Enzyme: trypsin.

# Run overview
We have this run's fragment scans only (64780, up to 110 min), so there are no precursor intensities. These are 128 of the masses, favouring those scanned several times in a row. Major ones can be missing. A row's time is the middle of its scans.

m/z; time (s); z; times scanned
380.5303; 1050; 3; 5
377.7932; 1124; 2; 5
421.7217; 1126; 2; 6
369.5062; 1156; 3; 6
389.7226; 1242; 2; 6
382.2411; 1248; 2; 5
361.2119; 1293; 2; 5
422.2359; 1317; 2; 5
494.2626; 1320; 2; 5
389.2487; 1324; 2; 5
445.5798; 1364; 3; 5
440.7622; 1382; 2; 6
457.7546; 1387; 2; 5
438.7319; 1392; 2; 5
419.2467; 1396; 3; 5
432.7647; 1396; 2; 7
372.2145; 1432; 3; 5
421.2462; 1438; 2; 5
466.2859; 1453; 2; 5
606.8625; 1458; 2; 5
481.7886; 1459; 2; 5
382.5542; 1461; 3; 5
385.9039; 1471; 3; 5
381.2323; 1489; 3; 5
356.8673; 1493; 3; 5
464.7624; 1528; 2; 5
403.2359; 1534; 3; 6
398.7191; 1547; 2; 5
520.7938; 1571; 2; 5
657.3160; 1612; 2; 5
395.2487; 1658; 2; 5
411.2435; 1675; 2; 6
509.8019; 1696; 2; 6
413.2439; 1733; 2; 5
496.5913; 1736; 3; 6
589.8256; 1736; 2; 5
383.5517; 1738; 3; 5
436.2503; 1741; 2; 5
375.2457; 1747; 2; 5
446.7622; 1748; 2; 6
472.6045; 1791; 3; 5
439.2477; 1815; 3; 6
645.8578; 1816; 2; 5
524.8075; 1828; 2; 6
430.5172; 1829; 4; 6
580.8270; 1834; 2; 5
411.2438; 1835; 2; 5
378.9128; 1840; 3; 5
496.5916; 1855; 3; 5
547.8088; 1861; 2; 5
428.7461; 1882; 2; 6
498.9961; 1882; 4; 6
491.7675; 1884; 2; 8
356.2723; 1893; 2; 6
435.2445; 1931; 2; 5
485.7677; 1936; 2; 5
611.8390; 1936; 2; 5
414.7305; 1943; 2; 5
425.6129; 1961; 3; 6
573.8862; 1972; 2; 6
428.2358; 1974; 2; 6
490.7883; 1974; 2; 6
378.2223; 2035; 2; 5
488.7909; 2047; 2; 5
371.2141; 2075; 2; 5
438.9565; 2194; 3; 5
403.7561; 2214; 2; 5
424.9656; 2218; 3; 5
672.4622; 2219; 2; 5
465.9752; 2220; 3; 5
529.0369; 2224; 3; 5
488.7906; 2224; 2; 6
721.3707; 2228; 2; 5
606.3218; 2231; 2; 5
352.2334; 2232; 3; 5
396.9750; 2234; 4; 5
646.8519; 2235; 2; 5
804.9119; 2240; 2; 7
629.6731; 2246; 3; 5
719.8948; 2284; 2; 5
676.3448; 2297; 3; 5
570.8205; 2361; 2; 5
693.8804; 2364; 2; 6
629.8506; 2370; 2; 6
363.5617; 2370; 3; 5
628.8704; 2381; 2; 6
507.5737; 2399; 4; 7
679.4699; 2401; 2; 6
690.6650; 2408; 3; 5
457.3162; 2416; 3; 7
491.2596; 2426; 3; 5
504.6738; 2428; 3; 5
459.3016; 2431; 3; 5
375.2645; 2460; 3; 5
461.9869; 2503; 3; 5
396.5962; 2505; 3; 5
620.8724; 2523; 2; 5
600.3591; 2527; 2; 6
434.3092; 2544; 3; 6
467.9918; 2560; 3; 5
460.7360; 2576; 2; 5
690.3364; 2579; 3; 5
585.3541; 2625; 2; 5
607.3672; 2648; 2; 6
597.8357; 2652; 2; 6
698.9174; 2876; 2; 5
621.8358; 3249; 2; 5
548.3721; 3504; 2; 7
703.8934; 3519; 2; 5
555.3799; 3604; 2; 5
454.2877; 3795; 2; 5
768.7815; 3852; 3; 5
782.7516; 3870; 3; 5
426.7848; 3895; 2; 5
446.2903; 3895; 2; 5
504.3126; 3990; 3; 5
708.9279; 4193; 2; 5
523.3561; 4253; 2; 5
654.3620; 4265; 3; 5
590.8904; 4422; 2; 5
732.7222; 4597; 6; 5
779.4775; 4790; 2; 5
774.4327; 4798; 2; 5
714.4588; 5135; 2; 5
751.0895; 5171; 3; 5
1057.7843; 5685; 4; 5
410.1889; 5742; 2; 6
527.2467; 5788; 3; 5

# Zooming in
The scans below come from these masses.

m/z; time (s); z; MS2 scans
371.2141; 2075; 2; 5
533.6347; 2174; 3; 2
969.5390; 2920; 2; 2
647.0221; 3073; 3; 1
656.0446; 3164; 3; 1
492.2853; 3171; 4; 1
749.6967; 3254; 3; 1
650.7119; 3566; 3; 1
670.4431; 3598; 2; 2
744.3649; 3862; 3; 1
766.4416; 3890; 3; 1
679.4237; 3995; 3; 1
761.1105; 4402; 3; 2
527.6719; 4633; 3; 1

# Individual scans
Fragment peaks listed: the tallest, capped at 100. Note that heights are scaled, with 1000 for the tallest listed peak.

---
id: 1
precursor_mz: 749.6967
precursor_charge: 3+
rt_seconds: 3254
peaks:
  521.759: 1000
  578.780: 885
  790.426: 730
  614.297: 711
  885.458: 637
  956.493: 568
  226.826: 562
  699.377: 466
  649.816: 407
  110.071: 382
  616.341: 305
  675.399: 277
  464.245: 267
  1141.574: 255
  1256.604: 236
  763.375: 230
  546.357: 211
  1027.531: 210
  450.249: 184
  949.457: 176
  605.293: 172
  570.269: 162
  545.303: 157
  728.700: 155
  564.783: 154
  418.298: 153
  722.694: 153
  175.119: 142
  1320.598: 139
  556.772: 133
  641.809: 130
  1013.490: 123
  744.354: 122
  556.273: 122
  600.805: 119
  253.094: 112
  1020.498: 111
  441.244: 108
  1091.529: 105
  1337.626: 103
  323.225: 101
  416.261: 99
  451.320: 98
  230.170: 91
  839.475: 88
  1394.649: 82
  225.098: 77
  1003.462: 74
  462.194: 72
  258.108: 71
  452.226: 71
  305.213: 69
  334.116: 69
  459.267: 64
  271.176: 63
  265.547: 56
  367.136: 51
Peak annotations: immonium H at 110.07; y1 at 175.12; int DH-CO at 225.10; int DH at 253.09; int QE at 258.11; y2-NH3 at 271.18; cleaved tag at 305.21; int HDN at 367.14; y3 at 416.26; b1 at 418.30; b5++ at 464.25; b6++ at 521.76; y4 at 545.30; b2 at 546.36; b7-NH3++ at 570.27; b7++ at 578.78; b8-H2O++ at 605.29; b8++ at 614.30; y5 at 616.34; b9++ at 649.82; b3 at 675.40; y6-CH4SO at 699.38; y6 at 763.38; b4 at 790.43; y7-CH4SO at 885.46; y7 at 949.46; y8-CH4SO at 956.49; y8-NH3 at 1003.46; y8 at 1020.50; y9-CH4SO at 1027.53; y9 at 1091.53; y10-CH4SO at 1141.57; y11-CH4SO at 1256.60; y11 at 1320.60
ID: [TMTpro]-LQEDHDNAAWM[Oxidation]AEQLR
Confidence in the match: firm

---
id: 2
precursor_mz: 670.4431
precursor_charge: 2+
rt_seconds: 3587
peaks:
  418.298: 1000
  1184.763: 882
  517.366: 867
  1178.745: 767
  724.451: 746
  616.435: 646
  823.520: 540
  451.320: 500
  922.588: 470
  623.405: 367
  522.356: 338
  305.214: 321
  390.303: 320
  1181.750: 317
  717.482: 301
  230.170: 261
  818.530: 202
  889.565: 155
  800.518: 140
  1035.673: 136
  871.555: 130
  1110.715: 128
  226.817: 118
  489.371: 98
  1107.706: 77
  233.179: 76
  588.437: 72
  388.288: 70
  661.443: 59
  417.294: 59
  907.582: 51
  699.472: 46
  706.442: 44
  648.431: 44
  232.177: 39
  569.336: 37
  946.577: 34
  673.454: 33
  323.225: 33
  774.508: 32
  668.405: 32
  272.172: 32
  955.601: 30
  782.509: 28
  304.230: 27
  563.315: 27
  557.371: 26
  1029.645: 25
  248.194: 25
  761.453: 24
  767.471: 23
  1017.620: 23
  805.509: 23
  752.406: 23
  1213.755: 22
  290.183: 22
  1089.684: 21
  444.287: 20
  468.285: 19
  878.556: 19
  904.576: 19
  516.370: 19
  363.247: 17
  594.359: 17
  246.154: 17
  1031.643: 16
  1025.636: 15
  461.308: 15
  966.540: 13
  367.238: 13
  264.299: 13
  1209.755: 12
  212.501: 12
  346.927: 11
Peak annotations: cleaved tag at 305.21; a1 at 390.30; b1 at 418.30; y1 at 451.32; a2 at 489.37; b2 at 517.37; y2 at 522.36; a3 at 588.44; b3 at 616.44; y3 at 623.41; parent-H2O++ at 661.44; b4-H2O at 699.47; y4-H2O at 706.44; b4 at 717.48; y4 at 724.45; b5-H2O at 800.52; y5-H2O at 805.51; b5 at 818.53; y5 at 823.52; b6-H2O at 871.56; b6 at 889.57; y6-H2O at 904.58; y6 at 922.59
ID: [TMTpro]-LVVTTAK[TMTpro]
Confidence in the match: firm

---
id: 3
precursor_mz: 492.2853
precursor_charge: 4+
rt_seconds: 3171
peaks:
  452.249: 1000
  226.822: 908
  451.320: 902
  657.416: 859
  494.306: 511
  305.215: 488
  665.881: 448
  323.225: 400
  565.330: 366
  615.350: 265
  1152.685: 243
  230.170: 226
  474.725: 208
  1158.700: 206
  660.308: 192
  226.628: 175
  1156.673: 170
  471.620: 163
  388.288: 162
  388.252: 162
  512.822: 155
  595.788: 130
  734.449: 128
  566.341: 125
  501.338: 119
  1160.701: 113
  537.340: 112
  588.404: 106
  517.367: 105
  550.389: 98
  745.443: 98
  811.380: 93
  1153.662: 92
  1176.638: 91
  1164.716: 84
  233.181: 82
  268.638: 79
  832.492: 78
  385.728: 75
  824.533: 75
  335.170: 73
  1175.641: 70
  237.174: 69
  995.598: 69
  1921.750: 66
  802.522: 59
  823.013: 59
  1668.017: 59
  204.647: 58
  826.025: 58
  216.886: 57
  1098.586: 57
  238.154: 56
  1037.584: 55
Peak annotations: cleaved tag at 305.22; y1 at 451.32; b1 at 452.25; y5++ at 494.31; b2-CH4SO at 501.34; a2 at 537.34; b2 at 565.33; y7++ at 615.35; y8++ at 665.88; y3 at 734.45
ID: [TMTpro]-M[Oxidation]IATNQPRPWK[TMTpro]
Confidence in the match: firm

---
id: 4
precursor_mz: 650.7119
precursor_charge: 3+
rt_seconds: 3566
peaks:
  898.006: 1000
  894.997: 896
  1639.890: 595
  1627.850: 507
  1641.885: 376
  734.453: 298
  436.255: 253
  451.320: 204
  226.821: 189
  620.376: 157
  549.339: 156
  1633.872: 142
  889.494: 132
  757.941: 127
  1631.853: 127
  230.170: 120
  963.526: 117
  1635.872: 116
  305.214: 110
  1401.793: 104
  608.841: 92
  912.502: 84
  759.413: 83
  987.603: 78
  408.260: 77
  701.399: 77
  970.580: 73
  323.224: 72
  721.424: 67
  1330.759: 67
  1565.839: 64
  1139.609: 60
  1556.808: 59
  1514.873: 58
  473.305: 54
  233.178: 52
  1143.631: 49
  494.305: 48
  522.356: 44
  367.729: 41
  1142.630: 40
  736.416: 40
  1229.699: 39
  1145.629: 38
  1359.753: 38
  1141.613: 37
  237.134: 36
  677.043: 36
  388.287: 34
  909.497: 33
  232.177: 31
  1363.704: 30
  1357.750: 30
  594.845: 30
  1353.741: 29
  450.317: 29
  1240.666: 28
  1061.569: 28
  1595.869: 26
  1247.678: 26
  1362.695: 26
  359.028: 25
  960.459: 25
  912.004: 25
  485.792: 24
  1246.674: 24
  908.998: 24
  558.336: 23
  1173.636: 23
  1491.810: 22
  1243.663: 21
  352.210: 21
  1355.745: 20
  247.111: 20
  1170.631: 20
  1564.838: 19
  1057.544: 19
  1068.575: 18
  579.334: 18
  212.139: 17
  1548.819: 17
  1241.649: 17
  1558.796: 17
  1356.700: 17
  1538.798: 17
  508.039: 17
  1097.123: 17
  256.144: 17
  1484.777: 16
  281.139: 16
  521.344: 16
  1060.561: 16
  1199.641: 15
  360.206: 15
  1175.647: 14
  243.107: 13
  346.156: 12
Relative to scan 3, this peptide measures about 16.00 Da lighter. The peaks in common include scan 3's y1, y3 and y5++. Moved by the same mass: scan 3's b1 to 436.26, b2 to 549.34.
Peak annotations: cleaved tag at 305.21; y3++ at 367.73; a1 at 408.26; b1 at 436.26; y1 at 451.32; y5-NH3++ at 485.79; y5++ at 494.31; a2 at 521.34; b2 at 549.34; y6++ at 558.34; b8++ at 608.84; b3 at 620.38; y9++ at 701.40; b4 at 721.42; y3 at 734.45; y10++ at 757.94; b6 at 963.53; y5-NH3 at 970.58; y5 at 987.60; y7 at 1229.70; y8 at 1330.76; y9 at 1401.79; y10 at 1514.87
ID: [TMTpro]-MIATNQPRPWK[TMTpro]
Confidence in the match: firm

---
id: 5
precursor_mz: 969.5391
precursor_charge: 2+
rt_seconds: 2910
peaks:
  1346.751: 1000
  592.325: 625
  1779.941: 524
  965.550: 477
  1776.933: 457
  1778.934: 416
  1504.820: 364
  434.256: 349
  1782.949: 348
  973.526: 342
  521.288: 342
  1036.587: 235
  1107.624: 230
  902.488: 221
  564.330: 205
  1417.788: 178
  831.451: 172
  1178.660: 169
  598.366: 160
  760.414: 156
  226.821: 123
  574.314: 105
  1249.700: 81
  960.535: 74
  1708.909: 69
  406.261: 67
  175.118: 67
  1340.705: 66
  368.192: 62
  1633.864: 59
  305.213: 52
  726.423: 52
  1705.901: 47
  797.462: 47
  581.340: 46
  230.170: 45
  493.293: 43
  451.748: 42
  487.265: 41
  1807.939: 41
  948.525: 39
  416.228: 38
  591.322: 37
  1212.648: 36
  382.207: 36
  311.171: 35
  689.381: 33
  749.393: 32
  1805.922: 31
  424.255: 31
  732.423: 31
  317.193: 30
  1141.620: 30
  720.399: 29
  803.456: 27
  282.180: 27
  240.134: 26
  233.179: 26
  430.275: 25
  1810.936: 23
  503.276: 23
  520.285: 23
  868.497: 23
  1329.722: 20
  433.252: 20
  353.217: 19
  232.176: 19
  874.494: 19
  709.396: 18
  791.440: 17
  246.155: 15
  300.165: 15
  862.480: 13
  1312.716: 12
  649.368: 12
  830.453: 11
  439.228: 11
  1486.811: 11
Peak annotations: y1 at 175.12; int APA at 240.13; y2 at 246.16; int PAL at 282.18; y3-NH3 at 300.17; cleaved tag at 305.21; int APAA at 311.17; y3 at 317.19; int PALA at 353.22; int PAAQ at 368.19; int PAAAA at 382.21; a1 at 406.26; int PALAA at 424.26; y4 at 430.28; b1 at 434.26; a2 at 493.29; b2-H2O at 503.28; b2 at 521.29; a3 at 564.33; b3-H2O at 574.31; y6-NH3 at 581.34; b3 at 592.33; y6 at 598.37; b4 at 689.38; y16++ at 709.40; y7 at 726.42; a5 at 732.42; b5 at 760.41; y8 at 797.46; a6 at 803.46; b6 at 831.45; y9 at 868.50; a7 at 874.49; b7 at 902.49; y10-NH3 at 948.53; parent-H2O++ at 960.54; y10 at 965.55; b8 at 973.53; y11 at 1036.59; y12 at 1107.62; b10 at 1141.62; y13 at 1178.66; b11 at 1212.65; y14 at 1249.70; a12 at 1312.72; y15-NH3 at 1329.72; b12 at 1340.71; y15 at 1346.75; y16 at 1417.79; y17-H2O at 1486.81; y17 at 1504.82
ID: [TMTpro]-ESAPAAAAPAAQPALAAR
Confidence in the match: firm

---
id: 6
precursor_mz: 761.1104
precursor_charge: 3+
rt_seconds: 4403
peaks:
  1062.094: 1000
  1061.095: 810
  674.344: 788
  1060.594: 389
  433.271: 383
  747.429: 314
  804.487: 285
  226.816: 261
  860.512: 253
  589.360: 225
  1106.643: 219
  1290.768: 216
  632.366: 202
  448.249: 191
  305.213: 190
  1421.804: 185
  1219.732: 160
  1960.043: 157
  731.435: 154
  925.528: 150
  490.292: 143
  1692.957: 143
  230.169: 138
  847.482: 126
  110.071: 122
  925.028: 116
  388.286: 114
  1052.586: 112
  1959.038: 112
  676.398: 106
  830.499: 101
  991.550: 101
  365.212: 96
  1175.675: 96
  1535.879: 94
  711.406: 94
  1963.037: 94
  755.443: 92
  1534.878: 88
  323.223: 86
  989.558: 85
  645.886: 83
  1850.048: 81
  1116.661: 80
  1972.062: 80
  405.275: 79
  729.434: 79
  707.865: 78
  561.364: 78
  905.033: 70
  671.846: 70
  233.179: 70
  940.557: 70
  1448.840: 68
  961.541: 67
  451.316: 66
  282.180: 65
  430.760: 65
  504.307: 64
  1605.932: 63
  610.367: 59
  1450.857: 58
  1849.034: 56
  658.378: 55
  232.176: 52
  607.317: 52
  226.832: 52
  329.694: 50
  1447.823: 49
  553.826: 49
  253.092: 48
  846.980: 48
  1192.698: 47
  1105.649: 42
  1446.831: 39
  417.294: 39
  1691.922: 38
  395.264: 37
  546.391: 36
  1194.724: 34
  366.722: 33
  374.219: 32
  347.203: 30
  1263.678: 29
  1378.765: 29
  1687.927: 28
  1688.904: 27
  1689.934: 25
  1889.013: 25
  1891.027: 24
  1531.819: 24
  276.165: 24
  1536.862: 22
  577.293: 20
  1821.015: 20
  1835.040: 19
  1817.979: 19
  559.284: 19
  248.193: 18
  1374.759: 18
Peak annotations: y2 at 276.17; cleaved tag at 305.21; y3 at 347.20; a1 at 405.28; b1 at 433.27; y4 at 448.25; b2 at 490.29; int LK[TMTpro] at 546.39; y7++ at 553.83; y5-H2O at 559.28; a3 at 561.36; y5 at 577.29; b3 at 589.36; y8++ at 610.37; y9++ at 645.89; b4-H2O at 658.38; y6 at 674.34; b4 at 676.40; y10++ at 711.41; b5 at 747.43; b10++ at 804.49; y13++ at 846.98; b6 at 860.51; y15++ at 925.03; y15++ isotope at 925.53; b7 at 991.55; y7 at 1106.64; b9 at 1175.68; y8 at 1219.73; y9 at 1290.77; y10 at 1421.80; y11 at 1534.88; y11 isotope at 1535.88; y12 at 1605.93; y13 at 1692.96; y15 at 1849.03; y15 isotope at 1850.05
ID: [TMTpro]-QGVSALMALK[TMTpro]PETATR
Confidence in the match: firm

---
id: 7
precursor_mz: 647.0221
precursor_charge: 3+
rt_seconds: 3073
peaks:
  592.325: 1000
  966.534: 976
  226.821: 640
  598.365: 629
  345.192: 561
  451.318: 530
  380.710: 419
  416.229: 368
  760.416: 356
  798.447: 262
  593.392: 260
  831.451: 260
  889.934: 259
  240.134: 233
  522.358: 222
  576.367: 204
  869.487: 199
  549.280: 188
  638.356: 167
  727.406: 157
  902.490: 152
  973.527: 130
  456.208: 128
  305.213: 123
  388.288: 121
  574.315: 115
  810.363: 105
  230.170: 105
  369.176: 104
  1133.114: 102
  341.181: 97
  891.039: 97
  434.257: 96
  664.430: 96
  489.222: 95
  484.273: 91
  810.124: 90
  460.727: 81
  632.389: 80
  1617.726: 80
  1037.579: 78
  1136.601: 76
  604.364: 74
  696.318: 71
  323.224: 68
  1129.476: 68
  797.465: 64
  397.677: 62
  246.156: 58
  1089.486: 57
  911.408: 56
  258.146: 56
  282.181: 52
Compared with scan 5, this peptide measures about 0.98 Da heavier. Shared peaks include that scan's b1, b3, b5, b6, b7, b8, y2 and y6. Moved by the same mass: that scan's y7 to 727.41, y8 to 798.45, y9 to 869.49, y10 to 966.53, y11 to 1037.58.
Peak annotations: int APA at 240.13; y2 at 246.16; int PAL at 282.18; cleaved tag at 305.21; int PAAQ[Deamidated] at 369.18; b1 at 434.26; b3-H2O at 574.32; b3 at 592.33; y6 at 598.37; y7 at 727.41; b5 at 760.42; y8 at 798.45; b6 at 831.45; y9 at 869.49; b7 at 902.49; y10 at 966.53; b8 at 973.53; y11 at 1037.58
ID: [TMTpro]-ESAPAAAAPAAQ[Deamidated]PALAAR
Confidence in the match: firm

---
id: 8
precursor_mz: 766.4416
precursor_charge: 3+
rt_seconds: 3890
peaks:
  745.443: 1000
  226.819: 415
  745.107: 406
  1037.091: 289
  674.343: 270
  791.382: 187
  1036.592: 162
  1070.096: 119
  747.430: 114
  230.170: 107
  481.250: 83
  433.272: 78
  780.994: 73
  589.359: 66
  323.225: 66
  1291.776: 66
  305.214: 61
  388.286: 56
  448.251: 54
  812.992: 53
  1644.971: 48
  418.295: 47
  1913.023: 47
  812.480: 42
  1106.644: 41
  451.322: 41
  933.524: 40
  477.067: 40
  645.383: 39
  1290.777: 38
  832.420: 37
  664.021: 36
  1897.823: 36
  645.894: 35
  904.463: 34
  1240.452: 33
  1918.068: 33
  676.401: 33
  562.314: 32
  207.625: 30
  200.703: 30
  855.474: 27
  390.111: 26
Relative to scan 6, this peptide measures about 15.99 Da heavier. The peaks in common include that scan's b3, b4, b5, y4, y6, y7, y9 and y9++. Moved by the same mass, divided by the ion's charge: scan 6's b10++ to 812.48.
Peak annotations: cleaved tag at 305.21; b1 at 433.27; y4 at 448.25; b3 at 589.36; y9++ at 645.89; y6 at 674.34; b4 at 676.40; parent-CH4SO+++ at 745.11; parent-CH4SO+++ isotope at 745.44; b5 at 747.43; b10++ at 812.48; y7 at 1106.64; y9 at 1290.78
ID: [TMTpro]-QGVSALM[Oxidation]ALK[TMTpro]PETATR
Confidence in the match: firm

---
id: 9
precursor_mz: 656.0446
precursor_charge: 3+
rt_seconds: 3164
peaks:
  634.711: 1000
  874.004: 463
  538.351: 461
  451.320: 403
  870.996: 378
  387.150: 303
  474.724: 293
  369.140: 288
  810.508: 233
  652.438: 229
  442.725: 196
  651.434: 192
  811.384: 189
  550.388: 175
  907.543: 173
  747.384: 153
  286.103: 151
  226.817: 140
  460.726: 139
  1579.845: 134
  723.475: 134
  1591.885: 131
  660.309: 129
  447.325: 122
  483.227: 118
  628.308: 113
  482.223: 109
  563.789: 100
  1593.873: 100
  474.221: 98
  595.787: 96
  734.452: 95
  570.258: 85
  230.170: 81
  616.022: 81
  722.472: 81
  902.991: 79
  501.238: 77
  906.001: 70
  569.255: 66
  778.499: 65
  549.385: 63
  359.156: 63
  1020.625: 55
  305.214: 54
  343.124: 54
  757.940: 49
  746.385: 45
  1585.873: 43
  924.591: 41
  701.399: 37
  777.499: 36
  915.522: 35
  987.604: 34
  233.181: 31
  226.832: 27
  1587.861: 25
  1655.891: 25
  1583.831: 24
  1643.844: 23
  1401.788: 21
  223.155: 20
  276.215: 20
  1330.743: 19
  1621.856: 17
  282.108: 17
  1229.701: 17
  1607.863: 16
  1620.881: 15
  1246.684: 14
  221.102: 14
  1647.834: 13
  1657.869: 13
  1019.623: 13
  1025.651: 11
Compared with scan 4, this peptide measures about 16.00 Da heavier. Shared peaks include scan 4's y1, y3, y5, y7, y8, y9, y9++ and y10++.
Peak annotations: cleaved tag at 305.21; y1 at 451.32; parent-CH4SO+++ at 634.71; y9++ at 701.40; y3 at 734.45; y10++ at 757.94; b6-CH4SO at 915.52; y5 at 987.60; y7 at 1229.70; y8 at 1330.74; y9 at 1401.79
ID: [TMTpro]-M[Oxidation]IATNQPRPWK[TMTpro]
Confidence in the match: good
Probable second peptide in the scan: [TMTpro]-M[Oxidation]ETEHIEEVVK[TMTpro] (3+, m/z 656.69): y2 at 550.39; y4 at 778.50; b4 at 811.38; y5 at 907.54; y6 at 1020.63

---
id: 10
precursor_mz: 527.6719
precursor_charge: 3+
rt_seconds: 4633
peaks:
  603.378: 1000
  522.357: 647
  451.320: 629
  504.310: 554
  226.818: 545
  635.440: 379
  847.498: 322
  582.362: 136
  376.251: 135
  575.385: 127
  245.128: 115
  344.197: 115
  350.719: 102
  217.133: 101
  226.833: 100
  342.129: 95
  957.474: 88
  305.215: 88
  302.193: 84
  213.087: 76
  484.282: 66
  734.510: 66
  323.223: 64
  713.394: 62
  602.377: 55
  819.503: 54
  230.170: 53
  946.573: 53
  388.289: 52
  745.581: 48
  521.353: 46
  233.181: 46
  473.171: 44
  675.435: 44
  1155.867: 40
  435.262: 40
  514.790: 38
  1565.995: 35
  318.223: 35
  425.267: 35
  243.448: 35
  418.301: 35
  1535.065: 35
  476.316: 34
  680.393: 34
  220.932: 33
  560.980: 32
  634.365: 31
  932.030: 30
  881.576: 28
Peak annotations: int PF-CO at 217.13; int PF at 245.13; cleaved tag at 305.22; y3++ at 318.22; int VPF at 344.20; b1 at 376.25; y1 at 451.32; a2 at 476.32; b2 at 504.31; y2 at 522.36; a3 at 575.39; b3 at 603.38; y3 at 635.44; y4 at 734.51; a5 at 819.50; b5 at 847.50; y5 at 881.58; b6 at 946.57
ID: [TMTpro]-AQVPFVIAK[TMTpro]
Confidence in the match: firm

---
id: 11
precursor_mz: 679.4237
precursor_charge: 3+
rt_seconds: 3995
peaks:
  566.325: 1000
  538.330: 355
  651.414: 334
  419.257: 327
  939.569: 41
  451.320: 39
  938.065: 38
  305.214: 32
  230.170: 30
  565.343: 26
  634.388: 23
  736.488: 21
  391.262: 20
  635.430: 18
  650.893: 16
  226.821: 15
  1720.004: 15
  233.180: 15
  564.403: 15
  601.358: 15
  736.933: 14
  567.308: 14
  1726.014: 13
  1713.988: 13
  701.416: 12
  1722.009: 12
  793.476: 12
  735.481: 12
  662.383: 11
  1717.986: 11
Peak annotations: cleaved tag at 305.21; y1 at 451.32; y2 at 564.40; b2 at 567.31; b5++ at 601.36; b6++ at 650.89; b7++ at 701.42; y8++ at 735.48; y4 at 736.49; b8++ at 736.93; b9++ at 793.48
ID: [TMTpro]-FDK[TMTpro]TTVTALK[TMTpro]
Confidence in the match: good

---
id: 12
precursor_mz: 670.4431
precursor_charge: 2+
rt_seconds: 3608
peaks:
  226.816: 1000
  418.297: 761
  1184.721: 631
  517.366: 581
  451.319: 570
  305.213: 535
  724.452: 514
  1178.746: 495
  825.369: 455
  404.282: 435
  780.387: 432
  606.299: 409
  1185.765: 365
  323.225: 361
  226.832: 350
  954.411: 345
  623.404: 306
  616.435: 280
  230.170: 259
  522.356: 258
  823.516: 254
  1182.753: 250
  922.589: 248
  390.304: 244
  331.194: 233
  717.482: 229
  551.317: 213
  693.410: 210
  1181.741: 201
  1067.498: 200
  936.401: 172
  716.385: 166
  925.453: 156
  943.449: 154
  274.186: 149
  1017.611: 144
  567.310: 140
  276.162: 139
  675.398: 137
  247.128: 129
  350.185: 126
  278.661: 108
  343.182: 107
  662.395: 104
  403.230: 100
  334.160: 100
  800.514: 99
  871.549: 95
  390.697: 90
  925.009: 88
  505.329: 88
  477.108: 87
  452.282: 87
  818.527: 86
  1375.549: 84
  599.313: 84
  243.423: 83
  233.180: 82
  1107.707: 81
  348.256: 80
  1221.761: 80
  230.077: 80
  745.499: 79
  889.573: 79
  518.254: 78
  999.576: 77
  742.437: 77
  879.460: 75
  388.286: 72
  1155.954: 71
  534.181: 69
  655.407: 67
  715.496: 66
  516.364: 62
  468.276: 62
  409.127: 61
Same precursor as scan 2 and at about the same time. Recurring here: scan 2's b5, b6, y1, y2, y3, y4, y5 and y6.
Peak annotations: cleaved tag at 305.21; a1 at 390.30; b1 at 418.30; y1 at 451.32; y2-NH3 at 505.33; b2 at 517.37; y2 at 522.36; b3 at 616.44; y3 at 623.40; b4 at 717.48; y4 at 724.45; b5-H2O at 800.51; b5 at 818.53; y5 at 823.52; b6-H2O at 871.55; b6 at 889.57; y6 at 922.59
ID: [TMTpro]-LVVTTAK[TMTpro]
Confidence in the match: firm
Probable second peptide in the scan: [TMTpro]-VM[Oxidation]NDYLEGSYDEVR (3+, m/z 670.65): y2 at 274.19; y3 at 403.23; y4 at 518.25; b2 at 551.32; b4 at 780.39; y7 at 825.37; b5 at 943.45; y8 at 954.41; y9 at 1067.50

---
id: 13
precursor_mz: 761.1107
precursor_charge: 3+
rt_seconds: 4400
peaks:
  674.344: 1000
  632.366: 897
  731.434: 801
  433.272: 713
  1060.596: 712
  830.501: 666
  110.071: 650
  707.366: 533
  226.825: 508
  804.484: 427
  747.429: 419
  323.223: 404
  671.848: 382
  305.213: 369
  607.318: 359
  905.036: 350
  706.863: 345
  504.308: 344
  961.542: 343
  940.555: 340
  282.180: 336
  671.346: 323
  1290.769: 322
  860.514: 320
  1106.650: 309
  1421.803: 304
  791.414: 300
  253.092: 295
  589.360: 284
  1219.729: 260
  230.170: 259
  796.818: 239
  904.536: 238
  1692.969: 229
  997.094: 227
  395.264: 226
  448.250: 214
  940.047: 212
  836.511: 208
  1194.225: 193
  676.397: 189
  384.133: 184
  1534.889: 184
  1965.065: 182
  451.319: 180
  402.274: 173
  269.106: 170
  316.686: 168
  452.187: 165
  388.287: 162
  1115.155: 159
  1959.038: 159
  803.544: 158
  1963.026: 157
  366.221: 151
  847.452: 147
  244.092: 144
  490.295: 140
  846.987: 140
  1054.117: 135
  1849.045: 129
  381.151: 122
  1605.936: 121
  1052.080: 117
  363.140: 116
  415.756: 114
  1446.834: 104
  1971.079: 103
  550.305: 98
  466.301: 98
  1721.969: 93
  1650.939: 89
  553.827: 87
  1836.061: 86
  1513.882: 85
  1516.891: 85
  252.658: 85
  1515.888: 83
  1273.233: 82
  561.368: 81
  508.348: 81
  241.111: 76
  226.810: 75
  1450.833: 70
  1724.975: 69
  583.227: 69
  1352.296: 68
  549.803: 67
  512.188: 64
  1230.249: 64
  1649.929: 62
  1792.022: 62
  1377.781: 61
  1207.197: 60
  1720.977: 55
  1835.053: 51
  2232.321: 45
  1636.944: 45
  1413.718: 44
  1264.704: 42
Same precursor as scan 6 and at about the same time. The peaks in common include that scan's y8, y9, y10, y11, y12, y13, y13++ and y15.
Peak annotations: cleaved tag at 305.21; b1 at 433.27; y4 at 448.25; b2 at 490.30; y7++ at 553.83; a3 at 561.37; b3 at 589.36; y6 at 674.34; b4 at 676.40; b5 at 747.43; b10++ at 804.48; y13++ at 846.99; b6 at 860.51; b15++ at 1054.12; y7 at 1106.65; y8 at 1219.73; y9 at 1290.77; y10 at 1421.80; y11-H2O at 1516.89; y11 at 1534.89; y12 at 1605.94; y13 at 1692.97; y14 at 1792.02; y15 at 1849.05
ID: [TMTpro]-QGVSALMALK[TMTpro]PETATR
Confidence in the match: firm

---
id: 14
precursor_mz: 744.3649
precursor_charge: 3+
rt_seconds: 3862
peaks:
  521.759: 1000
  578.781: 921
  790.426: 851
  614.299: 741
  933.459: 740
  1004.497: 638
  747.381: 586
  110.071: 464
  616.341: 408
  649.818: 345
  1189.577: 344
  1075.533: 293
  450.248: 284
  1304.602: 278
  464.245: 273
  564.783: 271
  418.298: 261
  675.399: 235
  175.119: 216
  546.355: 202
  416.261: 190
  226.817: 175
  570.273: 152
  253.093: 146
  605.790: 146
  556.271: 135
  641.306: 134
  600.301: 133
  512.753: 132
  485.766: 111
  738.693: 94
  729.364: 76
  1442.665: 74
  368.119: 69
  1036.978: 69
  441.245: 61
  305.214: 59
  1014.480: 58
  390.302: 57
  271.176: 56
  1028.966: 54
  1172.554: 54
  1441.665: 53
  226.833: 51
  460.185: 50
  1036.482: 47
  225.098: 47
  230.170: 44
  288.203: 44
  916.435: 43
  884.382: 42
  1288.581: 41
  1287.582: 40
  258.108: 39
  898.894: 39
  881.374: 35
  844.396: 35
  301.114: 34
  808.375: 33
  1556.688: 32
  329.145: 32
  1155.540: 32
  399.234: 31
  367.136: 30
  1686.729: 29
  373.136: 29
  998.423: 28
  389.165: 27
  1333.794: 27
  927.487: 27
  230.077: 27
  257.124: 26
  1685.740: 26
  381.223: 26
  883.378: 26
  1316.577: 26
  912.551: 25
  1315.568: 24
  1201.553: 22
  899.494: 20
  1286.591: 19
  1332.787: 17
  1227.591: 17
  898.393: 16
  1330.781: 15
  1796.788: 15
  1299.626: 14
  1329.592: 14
Against scan 1, this peptide measures about 16.00 Da lighter. Recurring here: that scan's b5++, b6++, b7++, b8++, b9++, y1, y3 and y5. Shifted by that mass: that scan's y6 to 747.38, y7 to 933.46, y8 to 1004.50, y9 to 1075.53, y11 to 1304.60.
Peak annotations: immonium H at 110.07; y1 at 175.12; int DH-CO at 225.10; int DN at 230.08; int DH at 253.09; int NAA at 257.12; int QE at 258.11; y2-NH3 at 271.18; y2 at 288.20; int DNA at 301.11; cleaved tag at 305.21; int AEQ at 329.15; int HDN at 367.14; int DHD at 368.12; int QED at 373.14; int AWM at 389.17; a1 at 390.30; y3-NH3 at 399.23; y3 at 416.26; b1 at 418.30; int MAEQ at 460.19; b5++ at 464.25; b6-H2O++ at 512.75; b6++ at 521.76; b2 at 546.36; b7-NH3++ at 570.27; b7++ at 578.78; b8-NH3++ at 605.79; b8++ at 614.30; y5 at 616.34; b9-NH3++ at 641.31; b9++ at 649.82; b3 at 675.40; y6-H2O at 729.36; parent-NH3+++ at 738.69; y6 at 747.38; b4 at 790.43; b11++ at 808.38; y15-H2O++ at 898.39; y15-NH3++ at 898.89; a5 at 899.49; y7-NH3 at 916.44; b5 at 927.49; y7 at 933.46; y8 at 1004.50; y9 at 1075.53; y10-NH3 at 1172.55; y10 at 1189.58; b8 at 1227.59; y11-H2O at 1286.59; y11-NH3 at 1287.58; y11-NH3 isotope at 1288.58; y11 at 1304.60; y12 at 1441.67; y12 isotope at 1442.67; y13 at 1556.69; y14 at 1685.74; y14 isotope at 1686.73
ID: [TMTpro]-LQEDHDNAAWMAEQLR
Confidence in the match: firm

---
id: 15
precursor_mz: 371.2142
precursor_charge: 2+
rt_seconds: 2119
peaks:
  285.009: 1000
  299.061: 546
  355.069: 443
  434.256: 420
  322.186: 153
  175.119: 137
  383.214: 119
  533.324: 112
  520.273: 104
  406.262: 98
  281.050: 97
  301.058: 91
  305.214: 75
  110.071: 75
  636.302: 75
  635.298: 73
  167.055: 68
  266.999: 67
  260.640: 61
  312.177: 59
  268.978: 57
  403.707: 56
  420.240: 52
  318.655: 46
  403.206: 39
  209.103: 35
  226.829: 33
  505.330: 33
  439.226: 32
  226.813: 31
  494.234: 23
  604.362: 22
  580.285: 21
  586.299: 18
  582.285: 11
Peak annotations: none
ID: no peptide assigned

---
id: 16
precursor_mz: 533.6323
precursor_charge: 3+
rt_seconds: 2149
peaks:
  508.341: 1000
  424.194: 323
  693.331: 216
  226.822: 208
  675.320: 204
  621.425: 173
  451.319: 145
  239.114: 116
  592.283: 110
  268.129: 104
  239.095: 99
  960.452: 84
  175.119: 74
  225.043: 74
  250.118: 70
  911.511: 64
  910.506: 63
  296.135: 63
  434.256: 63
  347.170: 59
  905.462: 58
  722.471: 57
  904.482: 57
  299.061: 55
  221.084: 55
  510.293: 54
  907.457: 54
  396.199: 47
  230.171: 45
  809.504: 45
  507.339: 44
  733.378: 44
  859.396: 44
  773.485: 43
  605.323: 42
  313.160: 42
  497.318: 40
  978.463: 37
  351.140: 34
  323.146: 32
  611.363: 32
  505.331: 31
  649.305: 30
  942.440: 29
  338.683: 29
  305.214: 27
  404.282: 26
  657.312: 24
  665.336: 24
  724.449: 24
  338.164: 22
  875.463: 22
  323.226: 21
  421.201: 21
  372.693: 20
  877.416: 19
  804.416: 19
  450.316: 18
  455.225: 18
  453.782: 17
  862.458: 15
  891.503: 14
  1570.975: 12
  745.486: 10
Peak annotations: b2 at 239.11; b3 at 296.14; cleaved tag at 305.21; int HGQ at 323.15; b7-H2O++ at 338.16; b7++ at 347.17; a4 at 396.20; b4 at 424.19; y1 at 451.32; y6++ at 453.78; y2 at 508.34; b6 at 592.28; y3 at 621.43; a7 at 665.34; b7-H2O at 675.32; b7 at 693.33; y4 at 722.47; y5 at 809.50; b9 at 877.42; b10-H2O at 960.45; b10 at 978.46
ID: THGQPATPSTIGK[TMTpro]
Confidence in the match: firm

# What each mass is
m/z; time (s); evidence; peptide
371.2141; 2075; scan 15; unknown
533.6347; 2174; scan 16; THGQPATPSTIGK[TMTpro]
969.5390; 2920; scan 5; [TMTpro]-ESAPAAAAPAAQPALAAR
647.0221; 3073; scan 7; [TMTpro]-ESAPAAAAPAAQ[Deamidated]PALAAR
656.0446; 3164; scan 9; [TMTpro]-M[Oxidation]IATNQPRPWK[TMTpro]
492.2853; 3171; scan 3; [TMTpro]-M[Oxidation]IATNQPRPWK[TMTpro]
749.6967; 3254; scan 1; [TMTpro]-LQEDHDNAAWM[Oxidation]AEQLR
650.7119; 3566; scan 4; [TMTpro]-MIATNQPRPWK[TMTpro]
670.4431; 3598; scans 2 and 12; [TMTpro]-LVVTTAK[TMTpro]
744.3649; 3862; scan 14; [TMTpro]-LQEDHDNAAWMAEQLR
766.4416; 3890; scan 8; [TMTpro]-QGVSALM[Oxidation]ALK[TMTpro]PETATR
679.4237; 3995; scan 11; [TMTpro]-FDK[TMTpro]TTVTALK[TMTpro]
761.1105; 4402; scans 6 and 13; [TMTpro]-QGVSALMALK[TMTpro]PETATR
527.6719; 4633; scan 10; [TMTpro]-AQVPFVIAK[TMTpro]